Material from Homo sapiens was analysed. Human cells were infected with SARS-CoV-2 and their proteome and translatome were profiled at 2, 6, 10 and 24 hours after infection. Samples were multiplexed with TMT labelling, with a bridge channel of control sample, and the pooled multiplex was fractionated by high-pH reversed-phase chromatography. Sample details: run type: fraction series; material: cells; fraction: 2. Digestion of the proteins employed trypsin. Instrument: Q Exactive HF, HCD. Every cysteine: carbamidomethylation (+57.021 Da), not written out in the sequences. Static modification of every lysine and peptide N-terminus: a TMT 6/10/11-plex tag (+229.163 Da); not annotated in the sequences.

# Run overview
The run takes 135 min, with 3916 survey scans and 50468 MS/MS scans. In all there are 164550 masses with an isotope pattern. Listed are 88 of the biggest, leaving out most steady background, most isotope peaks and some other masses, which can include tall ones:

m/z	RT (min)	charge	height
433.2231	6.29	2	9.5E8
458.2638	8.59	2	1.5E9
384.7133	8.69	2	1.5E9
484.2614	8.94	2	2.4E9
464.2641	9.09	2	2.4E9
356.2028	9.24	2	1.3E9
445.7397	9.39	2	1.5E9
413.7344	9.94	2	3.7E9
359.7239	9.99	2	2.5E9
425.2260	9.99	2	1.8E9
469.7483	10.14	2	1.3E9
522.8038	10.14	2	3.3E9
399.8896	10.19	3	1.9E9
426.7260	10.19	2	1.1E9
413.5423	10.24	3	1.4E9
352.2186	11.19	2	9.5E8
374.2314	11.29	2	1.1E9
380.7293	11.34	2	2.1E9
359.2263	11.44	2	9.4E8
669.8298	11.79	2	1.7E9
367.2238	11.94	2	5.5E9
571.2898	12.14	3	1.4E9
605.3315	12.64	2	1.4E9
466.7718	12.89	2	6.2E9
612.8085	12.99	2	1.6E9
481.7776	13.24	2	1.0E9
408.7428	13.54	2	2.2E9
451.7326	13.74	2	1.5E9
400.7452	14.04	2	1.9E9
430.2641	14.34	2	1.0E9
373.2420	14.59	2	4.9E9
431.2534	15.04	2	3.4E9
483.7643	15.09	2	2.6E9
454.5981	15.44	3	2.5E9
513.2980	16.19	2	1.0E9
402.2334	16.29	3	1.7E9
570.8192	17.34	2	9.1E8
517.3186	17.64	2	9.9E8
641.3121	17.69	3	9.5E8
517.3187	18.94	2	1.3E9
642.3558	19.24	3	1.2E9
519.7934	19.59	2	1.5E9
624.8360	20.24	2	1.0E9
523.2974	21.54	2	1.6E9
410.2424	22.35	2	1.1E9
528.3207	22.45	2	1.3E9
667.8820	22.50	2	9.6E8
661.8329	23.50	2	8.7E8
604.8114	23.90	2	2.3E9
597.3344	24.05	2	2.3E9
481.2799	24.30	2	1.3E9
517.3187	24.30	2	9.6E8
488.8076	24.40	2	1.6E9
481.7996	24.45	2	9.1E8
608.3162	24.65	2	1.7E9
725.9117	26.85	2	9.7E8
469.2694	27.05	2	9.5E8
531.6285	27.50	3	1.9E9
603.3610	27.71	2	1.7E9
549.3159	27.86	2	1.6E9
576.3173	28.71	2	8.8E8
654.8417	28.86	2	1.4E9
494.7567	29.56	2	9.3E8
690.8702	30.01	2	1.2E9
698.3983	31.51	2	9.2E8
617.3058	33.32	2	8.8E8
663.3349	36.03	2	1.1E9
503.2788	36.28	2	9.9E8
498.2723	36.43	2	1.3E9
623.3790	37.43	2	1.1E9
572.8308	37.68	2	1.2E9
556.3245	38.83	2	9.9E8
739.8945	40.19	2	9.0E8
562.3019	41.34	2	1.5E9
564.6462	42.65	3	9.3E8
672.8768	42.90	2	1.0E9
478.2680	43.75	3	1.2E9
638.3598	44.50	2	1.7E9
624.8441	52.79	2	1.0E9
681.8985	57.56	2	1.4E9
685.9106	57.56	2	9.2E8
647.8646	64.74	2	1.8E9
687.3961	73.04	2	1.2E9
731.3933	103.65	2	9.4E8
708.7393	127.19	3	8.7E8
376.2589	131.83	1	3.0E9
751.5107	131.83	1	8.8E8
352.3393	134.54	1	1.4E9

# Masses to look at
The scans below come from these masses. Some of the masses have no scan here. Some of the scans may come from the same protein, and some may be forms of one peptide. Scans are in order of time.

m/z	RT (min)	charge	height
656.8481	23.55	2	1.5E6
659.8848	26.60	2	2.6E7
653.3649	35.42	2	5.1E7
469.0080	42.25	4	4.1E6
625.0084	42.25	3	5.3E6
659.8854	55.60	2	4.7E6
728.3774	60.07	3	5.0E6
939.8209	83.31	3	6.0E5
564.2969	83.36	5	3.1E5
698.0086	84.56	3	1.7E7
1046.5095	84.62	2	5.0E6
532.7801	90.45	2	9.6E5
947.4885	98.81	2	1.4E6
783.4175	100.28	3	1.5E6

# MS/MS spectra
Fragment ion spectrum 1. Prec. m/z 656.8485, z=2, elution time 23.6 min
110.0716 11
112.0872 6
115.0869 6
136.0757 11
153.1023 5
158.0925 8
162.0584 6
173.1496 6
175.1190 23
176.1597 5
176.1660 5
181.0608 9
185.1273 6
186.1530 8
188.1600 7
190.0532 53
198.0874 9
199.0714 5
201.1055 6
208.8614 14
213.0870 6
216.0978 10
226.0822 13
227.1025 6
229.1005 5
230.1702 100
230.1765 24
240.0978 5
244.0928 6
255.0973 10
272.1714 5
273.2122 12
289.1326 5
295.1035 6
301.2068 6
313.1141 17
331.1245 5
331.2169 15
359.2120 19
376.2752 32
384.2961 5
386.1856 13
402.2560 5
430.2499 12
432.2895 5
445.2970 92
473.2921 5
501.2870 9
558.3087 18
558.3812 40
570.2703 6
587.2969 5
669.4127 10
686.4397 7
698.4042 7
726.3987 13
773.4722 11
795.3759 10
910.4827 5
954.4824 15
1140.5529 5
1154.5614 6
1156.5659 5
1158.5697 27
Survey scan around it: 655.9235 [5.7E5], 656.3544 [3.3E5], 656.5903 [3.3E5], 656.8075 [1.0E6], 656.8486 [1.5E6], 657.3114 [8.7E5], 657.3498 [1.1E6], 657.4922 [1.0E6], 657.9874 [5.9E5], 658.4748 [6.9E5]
Possible identities:
#1 EAAGPAPSPMR	99%
Fragment assignments: imm R-NH3 at 112.0872 | y1-NH3 at 158.0925 | y1 at 175.1190 | tag ion at 230.1702 | y2-NH3 at 289.1326 | a1 at 331.2169 | b1 at 359.2120 | y3-NH3 at 386.1856 | a2 at 402.2560 | b2 at 430.2499 | a3 at 473.2921 | b3 at 501.2870 | b4 at 558.3087 | y5-NH3 at 570.2703 | y5 at 587.2969 | a6 at 698.4042 | b6 at 726.3987 | y8-NH3 at 795.3759 | b8 at 910.4827 | y10 at 954.4824

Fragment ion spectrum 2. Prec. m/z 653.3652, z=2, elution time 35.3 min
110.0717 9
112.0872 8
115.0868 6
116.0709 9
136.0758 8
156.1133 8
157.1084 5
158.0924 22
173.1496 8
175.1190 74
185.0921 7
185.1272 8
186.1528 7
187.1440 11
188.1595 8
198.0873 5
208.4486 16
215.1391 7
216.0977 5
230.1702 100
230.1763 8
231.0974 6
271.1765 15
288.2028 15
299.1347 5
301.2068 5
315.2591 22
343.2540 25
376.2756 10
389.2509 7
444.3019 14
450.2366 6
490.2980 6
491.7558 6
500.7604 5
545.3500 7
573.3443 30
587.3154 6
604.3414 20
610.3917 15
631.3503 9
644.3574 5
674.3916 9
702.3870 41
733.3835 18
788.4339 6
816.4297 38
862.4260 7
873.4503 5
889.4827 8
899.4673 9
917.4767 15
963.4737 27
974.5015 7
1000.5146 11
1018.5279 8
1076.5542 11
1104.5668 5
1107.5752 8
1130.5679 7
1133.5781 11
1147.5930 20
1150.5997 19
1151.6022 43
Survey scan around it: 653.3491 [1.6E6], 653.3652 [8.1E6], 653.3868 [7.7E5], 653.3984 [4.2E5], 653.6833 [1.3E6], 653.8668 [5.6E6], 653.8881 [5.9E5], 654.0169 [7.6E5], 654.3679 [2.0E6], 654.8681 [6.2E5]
Possible identities:
#1 LTEENTTLR	99%
Fragment assignments: imm R-NH3 at 112.0872 | y1-H2O at 157.1084 | y1-NH3 at 158.0924 | y1 at 175.1190 | int(TL-CO) at 187.1440 | int(NT-H2O) at 198.0873 | int(TL) at 215.1391 | int(NT) at 216.0977 | tag ion at 230.1702 | int(TE) at 231.0974 | y2-NH3 at 271.1765 | y2 at 288.2028 | a1 at 315.2591 | b1 at 343.2540 | y3 at 389.2509 | b2 at 444.3019 | y4 at 490.2980 | a3 at 545.3500 | b3 at 573.3443 | y5-NH3 at 587.3154 | y5 at 604.3414 | p-H2O^2 at 644.3574 | a4 at 674.3916 | b4 at 702.3870 | y6 at 733.3835 | a5 at 788.4339 | b5 at 816.4297 | y7 at 862.4260 | a6 at 889.4827 | b6-H2O at 899.4673 | b6 at 917.4767 | y8 at 963.4737 | b7-H2O at 1000.5146 | b7 at 1018.5279

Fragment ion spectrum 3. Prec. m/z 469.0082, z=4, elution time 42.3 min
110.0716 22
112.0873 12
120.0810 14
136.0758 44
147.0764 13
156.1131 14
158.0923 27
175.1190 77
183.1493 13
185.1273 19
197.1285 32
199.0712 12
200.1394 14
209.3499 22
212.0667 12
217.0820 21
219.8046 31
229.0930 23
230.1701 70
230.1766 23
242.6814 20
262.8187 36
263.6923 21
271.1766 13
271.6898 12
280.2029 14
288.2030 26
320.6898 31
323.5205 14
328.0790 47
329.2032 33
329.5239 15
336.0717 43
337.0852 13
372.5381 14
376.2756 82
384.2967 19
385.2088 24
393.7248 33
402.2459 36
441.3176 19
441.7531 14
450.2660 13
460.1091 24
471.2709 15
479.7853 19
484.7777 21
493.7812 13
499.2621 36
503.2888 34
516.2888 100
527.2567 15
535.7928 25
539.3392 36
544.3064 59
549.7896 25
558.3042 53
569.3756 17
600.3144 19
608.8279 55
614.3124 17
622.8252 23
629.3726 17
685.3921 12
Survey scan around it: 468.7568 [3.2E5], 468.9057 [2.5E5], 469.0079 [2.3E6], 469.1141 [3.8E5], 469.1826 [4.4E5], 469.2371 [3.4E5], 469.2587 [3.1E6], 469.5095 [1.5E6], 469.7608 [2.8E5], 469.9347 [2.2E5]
Possible identities:
#1 RRDELSEEINNLR	99%
Fragment assignments: imm R-NH3 at 112.0873 | y1-NH3 at 158.0923 | y1 at 175.1190 | int(SE-H2O) at 199.0712 | int(SE) at 217.0820 | b3^3 at 219.8046 | int(NN) at 229.0930 | tag ion at 230.1701 | b4^3 at 262.8187 | y2-NH3 at 271.1766 | b2^2 at 271.6898 | y2 at 288.2030 | b3-NH3^2 at 320.6898 | b3^2 at 329.2032 | b6^3 at 329.5239 | b7^3 at 372.5381 | b4-NH3^2 at 385.2088 | b4^2 at 393.7248 | y3 at 402.2459 | b5-NH3^2 at 441.7531 | b5^2 at 450.2660 | b6-H2O^2 at 484.7777 | b6^2 at 493.7812 | y4-NH3 at 499.2621 | y4 at 516.2888 | b7-NH3^2 at 549.7896 | b7^2 at 558.3042 | b8-NH3^2 at 614.3124 | b8^2 at 622.8252 | y5 at 629.3726

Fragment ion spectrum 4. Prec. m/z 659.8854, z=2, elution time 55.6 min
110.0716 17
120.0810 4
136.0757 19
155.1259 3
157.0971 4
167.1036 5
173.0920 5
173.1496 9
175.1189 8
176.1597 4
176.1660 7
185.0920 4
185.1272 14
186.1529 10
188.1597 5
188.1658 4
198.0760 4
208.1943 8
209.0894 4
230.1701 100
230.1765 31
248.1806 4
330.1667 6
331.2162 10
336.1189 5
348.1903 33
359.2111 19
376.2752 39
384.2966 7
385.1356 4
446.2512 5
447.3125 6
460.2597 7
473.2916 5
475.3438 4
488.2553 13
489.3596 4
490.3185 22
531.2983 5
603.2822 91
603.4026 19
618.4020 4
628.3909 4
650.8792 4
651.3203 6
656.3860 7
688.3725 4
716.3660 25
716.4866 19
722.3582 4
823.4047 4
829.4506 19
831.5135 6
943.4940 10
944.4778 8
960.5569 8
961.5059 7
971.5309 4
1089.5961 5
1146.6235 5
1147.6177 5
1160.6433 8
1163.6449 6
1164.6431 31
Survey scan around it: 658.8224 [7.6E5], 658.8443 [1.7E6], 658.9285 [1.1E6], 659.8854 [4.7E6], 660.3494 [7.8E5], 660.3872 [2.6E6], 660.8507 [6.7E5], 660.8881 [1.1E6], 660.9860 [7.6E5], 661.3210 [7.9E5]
Possible identities:
#1 EEDILNK	99%
Fragment assignments: tag ion at 230.1701 | a1 at 331.2162 | b1 at 359.2111 | y1 at 376.2752 | a2 at 460.2597 | y2-NH3 at 473.2916 | b2 at 488.2553 | y2 at 490.3185 | b3 at 603.2822 | y3 at 603.4026 | p-H2O^2 at 650.8792 | a4 at 688.3725 | b4 at 716.3660 | y4 at 716.4866 | b5 at 829.4506 | y5 at 831.5135 | b6 at 943.4940 | y6 at 960.5569

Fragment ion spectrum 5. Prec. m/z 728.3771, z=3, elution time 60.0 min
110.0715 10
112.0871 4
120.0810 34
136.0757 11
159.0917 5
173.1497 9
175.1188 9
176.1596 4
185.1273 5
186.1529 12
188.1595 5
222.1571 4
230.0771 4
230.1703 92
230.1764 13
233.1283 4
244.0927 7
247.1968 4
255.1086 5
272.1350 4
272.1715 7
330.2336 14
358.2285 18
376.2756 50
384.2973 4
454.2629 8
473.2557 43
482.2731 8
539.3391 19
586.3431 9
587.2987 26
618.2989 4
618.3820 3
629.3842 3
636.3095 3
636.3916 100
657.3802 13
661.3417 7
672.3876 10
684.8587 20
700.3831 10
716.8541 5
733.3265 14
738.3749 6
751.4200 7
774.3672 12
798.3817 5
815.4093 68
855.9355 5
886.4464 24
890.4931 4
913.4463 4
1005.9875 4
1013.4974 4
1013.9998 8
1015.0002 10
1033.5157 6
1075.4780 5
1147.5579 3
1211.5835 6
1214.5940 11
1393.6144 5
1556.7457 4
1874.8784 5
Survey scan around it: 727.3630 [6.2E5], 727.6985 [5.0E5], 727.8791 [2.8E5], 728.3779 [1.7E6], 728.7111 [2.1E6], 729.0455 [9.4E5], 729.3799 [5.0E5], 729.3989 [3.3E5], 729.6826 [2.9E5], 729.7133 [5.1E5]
Possible identities:
#1 QDNLDAFNERDPYK	99%
Fragment assignments: imm R-NH3 at 112.0871 | imm F at 120.0810 | imm Y at 136.0757 | int(DN) at 230.0771 | tag ion at 230.1703 | int(NE) at 244.0927 | int(RD) at 272.1350 | a1 at 330.2336 | b1 at 358.2285 | y1 at 376.2756 | y5^2 at 454.2629 | b2 at 473.2557 | y2 at 539.3391 | b3 at 587.2987 | y3-H2O at 618.3820 | y3 at 636.3916 | a4 at 672.3876 | y9^2 at 684.8587 | b4 at 700.3831 | b10^2 at 716.8541 | y4 at 751.4200 | b11^2 at 774.3672 | b5-NH3 at 798.3817 | b5 at 815.4093 | y12^2 at 855.9355 | b6 at 886.4464 | y5-NH3 at 890.4931 | y13^2 at 913.4463 | b7 at 1033.5157 | b8 at 1147.5579

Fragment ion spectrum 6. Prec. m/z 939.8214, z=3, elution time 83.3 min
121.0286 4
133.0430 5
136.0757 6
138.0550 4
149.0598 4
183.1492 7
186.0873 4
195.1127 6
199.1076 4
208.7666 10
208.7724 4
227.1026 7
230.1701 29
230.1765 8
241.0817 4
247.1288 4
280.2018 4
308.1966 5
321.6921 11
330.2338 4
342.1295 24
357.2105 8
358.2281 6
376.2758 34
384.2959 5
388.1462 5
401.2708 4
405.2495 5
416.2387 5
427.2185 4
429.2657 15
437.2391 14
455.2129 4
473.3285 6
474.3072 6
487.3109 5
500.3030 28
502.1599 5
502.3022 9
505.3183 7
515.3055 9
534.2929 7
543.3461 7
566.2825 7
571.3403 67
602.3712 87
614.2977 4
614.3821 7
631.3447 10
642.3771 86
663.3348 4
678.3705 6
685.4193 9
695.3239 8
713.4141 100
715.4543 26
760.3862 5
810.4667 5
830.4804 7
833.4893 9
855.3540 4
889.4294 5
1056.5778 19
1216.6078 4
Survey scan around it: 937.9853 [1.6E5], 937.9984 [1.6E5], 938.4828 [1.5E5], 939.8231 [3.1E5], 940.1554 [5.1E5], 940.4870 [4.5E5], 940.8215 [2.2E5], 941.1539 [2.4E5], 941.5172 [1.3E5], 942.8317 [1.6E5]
Possible identities:
#1 GAAAAAAPPPPIEEECPEDLPEK	99%
Fragment assignments: imm C(cam) at 133.0430 | int(PP) at 195.1127 | int(PE-CO) at 199.1076 | int(PE) at 227.1026 | tag ion at 230.1701 | int(PPI) at 308.1966 | a2 at 330.2338 | int(PED) at 342.1295 | b2 at 358.2281 | y1 at 376.2758 | a3 at 401.2708 | int(PPPI) at 405.2495 | b3 at 429.2657 | int(PPIE) at 437.2391 | int(PEDL) at 455.2129 | y2-H2O at 487.3109 | b4 at 500.3030 | int(CPED) at 502.1599 | int(PPPPI) at 502.3022 | y2 at 505.3183 | int(PPPIE) at 534.2929 | a5 at 543.3461 | int(PPIEE) at 566.2825 | b5 at 571.3403 | y3 at 602.3712 | a6 at 614.3821 | int(PPPPIE) at 631.3447 | b6 at 642.3771 | int(PPPIEE) at 663.3348 | a7 at 685.4193 | int(PPIEEE) at 695.3239 | b7 at 713.4141 | y4 at 715.4543 | b8 at 810.4667 | y5 at 830.4804 | y7 at 1056.5778 | y8 at 1216.6078

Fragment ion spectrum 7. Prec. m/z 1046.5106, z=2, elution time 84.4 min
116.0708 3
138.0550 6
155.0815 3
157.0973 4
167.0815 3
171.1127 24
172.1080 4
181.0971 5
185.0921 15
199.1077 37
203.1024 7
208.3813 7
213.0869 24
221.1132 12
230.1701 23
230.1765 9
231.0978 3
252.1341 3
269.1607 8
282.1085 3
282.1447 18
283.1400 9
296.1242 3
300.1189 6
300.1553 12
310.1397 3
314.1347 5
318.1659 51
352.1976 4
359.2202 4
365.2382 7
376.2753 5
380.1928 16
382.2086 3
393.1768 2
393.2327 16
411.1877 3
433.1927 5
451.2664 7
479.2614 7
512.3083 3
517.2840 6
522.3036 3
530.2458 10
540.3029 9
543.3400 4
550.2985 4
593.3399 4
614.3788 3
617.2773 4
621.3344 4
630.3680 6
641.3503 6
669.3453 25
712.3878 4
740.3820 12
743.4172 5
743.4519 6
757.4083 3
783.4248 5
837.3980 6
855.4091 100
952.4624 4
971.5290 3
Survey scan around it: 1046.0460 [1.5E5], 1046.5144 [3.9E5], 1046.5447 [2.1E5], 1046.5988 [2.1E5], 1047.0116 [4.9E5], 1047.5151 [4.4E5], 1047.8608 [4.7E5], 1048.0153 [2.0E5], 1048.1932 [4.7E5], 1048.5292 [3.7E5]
Possible identities:
#1 YFEADPPGQVAASPDPTT	99%
Fragment assignments: int(PG) at 155.0815 | int(SP-CO) at 157.0973 | int(SP-H2O) at 167.0815 | int(VA) at 171.1127 | int(PT-H2O) at 181.0971 | int(SP) at 185.0921 | int(PT) at 199.1077 | y2-H2O at 203.1024 | int(DP) at 213.0869 | y2 at 221.1132 | tag ion at 230.1701 | int(PPG) at 252.1341 | int(SPD-H2O) at 282.1085 | int(PGQ) at 283.1400 | int(DPT-H2O) at 296.1242 | int(SPD) at 300.1189 | y3-H2O at 300.1553 | int(DPP) at 310.1397 | int(DPT) at 314.1347 | y3 at 318.1659 | a1 at 365.2382 | int(PPGQ) at 380.1928 | int(PGQV) at 382.2086 | b1 at 393.2327 | int(PDPT) at 411.1877 | y4 at 433.1927 | int(PPGQV) at 479.2614 | a2 at 512.3083 | y5 at 530.2458 | b2 at 540.3029 | int(PPGQVA) at 550.2985 | y6 at 617.2773 | a3 at 641.3503 | b3 at 669.3453 | a4 at 712.3878 | b4 at 740.3820 | b5-H2O at 837.3980 | b5 at 855.4091 | b6 at 952.4624

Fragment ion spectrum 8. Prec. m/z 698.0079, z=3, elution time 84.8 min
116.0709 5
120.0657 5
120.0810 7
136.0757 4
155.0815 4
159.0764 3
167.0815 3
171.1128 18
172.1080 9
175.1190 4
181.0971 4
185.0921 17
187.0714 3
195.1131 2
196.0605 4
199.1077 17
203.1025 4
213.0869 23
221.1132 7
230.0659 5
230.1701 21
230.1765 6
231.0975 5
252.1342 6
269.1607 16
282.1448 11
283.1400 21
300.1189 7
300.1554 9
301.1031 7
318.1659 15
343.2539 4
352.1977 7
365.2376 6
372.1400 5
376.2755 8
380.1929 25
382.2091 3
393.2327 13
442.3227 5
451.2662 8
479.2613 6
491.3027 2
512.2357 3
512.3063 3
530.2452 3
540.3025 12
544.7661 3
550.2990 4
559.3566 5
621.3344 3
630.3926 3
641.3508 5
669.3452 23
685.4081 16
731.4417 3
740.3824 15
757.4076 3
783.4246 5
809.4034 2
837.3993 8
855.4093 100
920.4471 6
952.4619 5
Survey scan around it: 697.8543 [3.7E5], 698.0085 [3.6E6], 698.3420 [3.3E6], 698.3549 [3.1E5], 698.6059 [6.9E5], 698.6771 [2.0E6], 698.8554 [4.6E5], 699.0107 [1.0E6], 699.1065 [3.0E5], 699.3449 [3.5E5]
Same neutral mass as scan 7, in a different charge state and at about the same time. Recurring here: scan 7's b2, b3, b4, b5, b6, y2, y3 and y5.
Possible identities:
#1 YFEADPPGQVAASPDPTT	99%
Fragment assignments: y1 at 120.0657 | imm F at 120.0810 | imm Y at 136.0757 | int(PG) at 155.0815 | int(AS) at 159.0764 | int(SP-H2O) at 167.0815 | int(VA) at 171.1128 | int(PT-H2O) at 181.0971 | int(SP) at 185.0921 | int(AD) at 187.0714 | int(PP) at 195.1131 | int(PT) at 199.1077 | y2-H2O at 203.1025 | int(DP) at 213.0869 | y2 at 221.1132 | tag ion at 230.1701 | int(PPG) at 252.1342 | int(PGQ) at 283.1400 | int(SPD) at 300.1189 | y3-H2O at 300.1554 | y3 at 318.1659 | a1 at 365.2376 | int(PPGQ) at 380.1929 | int(PGQV) at 382.2091 | b1 at 393.2327 | int(PPGQV) at 479.2613 | y5-H2O at 512.2357 | a2 at 512.3063 | y5 at 530.2452 | b2 at 540.3025 | int(PPGQVA) at 550.2990 | a3 at 641.3508 | b3 at 669.3452 | b4 at 740.3824 | b5-H2O at 837.3993 | b5 at 855.4093 | b6 at 952.4619

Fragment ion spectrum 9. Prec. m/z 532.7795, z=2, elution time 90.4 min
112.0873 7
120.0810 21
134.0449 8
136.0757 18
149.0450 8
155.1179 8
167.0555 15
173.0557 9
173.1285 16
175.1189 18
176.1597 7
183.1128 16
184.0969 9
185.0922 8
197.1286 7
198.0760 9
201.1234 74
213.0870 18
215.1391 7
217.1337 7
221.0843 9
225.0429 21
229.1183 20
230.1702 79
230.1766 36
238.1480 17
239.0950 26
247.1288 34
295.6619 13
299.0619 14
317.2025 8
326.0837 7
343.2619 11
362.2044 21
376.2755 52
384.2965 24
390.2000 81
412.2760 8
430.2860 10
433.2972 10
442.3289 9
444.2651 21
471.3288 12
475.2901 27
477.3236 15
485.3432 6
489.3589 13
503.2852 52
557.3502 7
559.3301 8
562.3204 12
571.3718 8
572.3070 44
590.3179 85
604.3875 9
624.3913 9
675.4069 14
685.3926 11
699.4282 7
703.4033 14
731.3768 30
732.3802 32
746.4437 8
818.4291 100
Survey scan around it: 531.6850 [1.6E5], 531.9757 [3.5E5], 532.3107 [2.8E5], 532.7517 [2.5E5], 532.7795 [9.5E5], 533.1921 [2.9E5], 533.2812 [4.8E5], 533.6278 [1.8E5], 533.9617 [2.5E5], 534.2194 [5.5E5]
Possible identities:
#1 CISIDLD	98%
Fragment assignments: y1 at 134.0449 | y2-H2O at 229.1183 | tag ion at 230.1702 | y2 at 247.1288 | a1 at 362.2044 | b1 at 390.2000 | a2 at 475.2901 | b2 at 503.2852 | a3 at 562.3204 | b3-H2O at 572.3070 | b3 at 590.3179 | a4 at 675.4069 | b4-H2O at 685.3926 | b4 at 703.4033 | b5 at 818.4291

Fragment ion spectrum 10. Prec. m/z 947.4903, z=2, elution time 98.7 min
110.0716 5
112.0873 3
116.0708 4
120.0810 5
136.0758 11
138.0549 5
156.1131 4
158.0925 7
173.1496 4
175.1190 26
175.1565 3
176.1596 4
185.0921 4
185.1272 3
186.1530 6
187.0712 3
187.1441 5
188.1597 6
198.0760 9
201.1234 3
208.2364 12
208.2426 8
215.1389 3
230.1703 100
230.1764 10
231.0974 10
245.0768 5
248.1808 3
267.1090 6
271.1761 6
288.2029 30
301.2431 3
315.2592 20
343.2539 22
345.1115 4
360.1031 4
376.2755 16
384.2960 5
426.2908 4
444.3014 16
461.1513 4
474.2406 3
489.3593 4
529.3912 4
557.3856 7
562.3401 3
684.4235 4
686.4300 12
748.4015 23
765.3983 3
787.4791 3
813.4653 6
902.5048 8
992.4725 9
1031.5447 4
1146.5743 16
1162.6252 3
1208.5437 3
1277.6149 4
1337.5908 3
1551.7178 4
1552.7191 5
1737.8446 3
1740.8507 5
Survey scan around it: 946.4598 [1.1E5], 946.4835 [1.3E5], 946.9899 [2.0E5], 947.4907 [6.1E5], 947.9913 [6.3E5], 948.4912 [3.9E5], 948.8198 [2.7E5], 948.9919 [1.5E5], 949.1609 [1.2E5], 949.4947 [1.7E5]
Possible identities:
#1 ITLETDEDMVTEIR	99%
Fragment assignments: imm R-NH3 at 112.0873 | y1-NH3 at 158.0925 | y1 at 175.1190 | int(TL-CO) at 187.1441 | int(VT) at 201.1234 | int(TL) at 215.1389 | tag ion at 230.1703 | int(ET) at 231.0974 | int(DE) at 245.0768 | y2-NH3 at 271.1761 | y2 at 288.2029 | a1 at 315.2592 | b1 at 343.2539 | int(DED) at 360.1031 | b2-H2O at 426.2908 | b2 at 444.3014 | int(TDED) at 461.1513 | a3 at 529.3912 | b3 at 557.3856 | b4 at 686.4300 | y6 at 748.4015 | b5 at 787.4791 | b6 at 902.5048 | y8 at 992.4725 | b7 at 1031.5447 | b8 at 1146.5743 | y10 at 1208.5437 | b9 at 1277.6149 | y11 at 1337.5908 | y13 at 1551.7178 | y13 isotope at 1552.7191

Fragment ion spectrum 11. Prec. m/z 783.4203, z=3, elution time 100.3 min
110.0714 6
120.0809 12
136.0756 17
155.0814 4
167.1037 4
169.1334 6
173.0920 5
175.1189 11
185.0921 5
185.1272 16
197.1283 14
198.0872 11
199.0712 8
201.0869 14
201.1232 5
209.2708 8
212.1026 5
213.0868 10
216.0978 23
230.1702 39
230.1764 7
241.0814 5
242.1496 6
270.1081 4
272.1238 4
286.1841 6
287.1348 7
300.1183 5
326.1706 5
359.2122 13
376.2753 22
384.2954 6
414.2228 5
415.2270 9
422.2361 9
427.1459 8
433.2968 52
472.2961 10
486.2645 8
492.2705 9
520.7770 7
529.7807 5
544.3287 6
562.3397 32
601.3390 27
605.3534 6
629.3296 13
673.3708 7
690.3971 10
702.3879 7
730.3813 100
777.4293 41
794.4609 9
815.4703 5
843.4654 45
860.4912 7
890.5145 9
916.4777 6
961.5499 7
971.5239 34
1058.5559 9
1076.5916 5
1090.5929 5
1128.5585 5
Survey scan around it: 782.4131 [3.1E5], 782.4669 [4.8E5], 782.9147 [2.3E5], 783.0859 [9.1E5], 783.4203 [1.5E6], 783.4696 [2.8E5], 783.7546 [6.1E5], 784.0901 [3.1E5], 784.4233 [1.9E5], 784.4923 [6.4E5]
Possible identities: no reliable match

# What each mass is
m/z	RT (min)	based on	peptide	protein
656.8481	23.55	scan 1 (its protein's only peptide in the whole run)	EAAGPAPSPMR	CDC20 (rests on one peptide)
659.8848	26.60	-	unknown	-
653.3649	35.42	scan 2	LTEENTTLR	PEG10
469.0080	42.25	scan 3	RRDELSEEINNLR	PEG10
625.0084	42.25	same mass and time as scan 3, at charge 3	RRDELSEEINNLR	PEG10
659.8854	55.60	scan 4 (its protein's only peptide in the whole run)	EEDILNK	HAUS6 (rests on one peptide)
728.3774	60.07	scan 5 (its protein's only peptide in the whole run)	QDNLDAFNERDPYK	STRIP1 (rests on one peptide)
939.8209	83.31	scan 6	GAAAAAAPPPPIEEECPEDLPEK	PEG10
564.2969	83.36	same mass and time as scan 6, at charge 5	GAAAAAAPPPPIEEECPEDLPEK	PEG10
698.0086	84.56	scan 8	YFEADPPGQVAASPDPTT	DNPH1
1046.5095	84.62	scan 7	YFEADPPGQVAASPDPTT	DNPH1
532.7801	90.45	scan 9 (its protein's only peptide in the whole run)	CISIDLD	GREM1 (rests on one peptide)
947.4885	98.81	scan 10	ITLETDEDMVTEIR	SF3B3
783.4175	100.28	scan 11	unknown	-

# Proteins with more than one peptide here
- Scans 2, 3 and 6: 3 peptides of Retrotransposon-derived protein PEG10 (PEG10, Q86TG7). These scans cover residues 5-17, 37-45 and 63-85 of its 708 residues.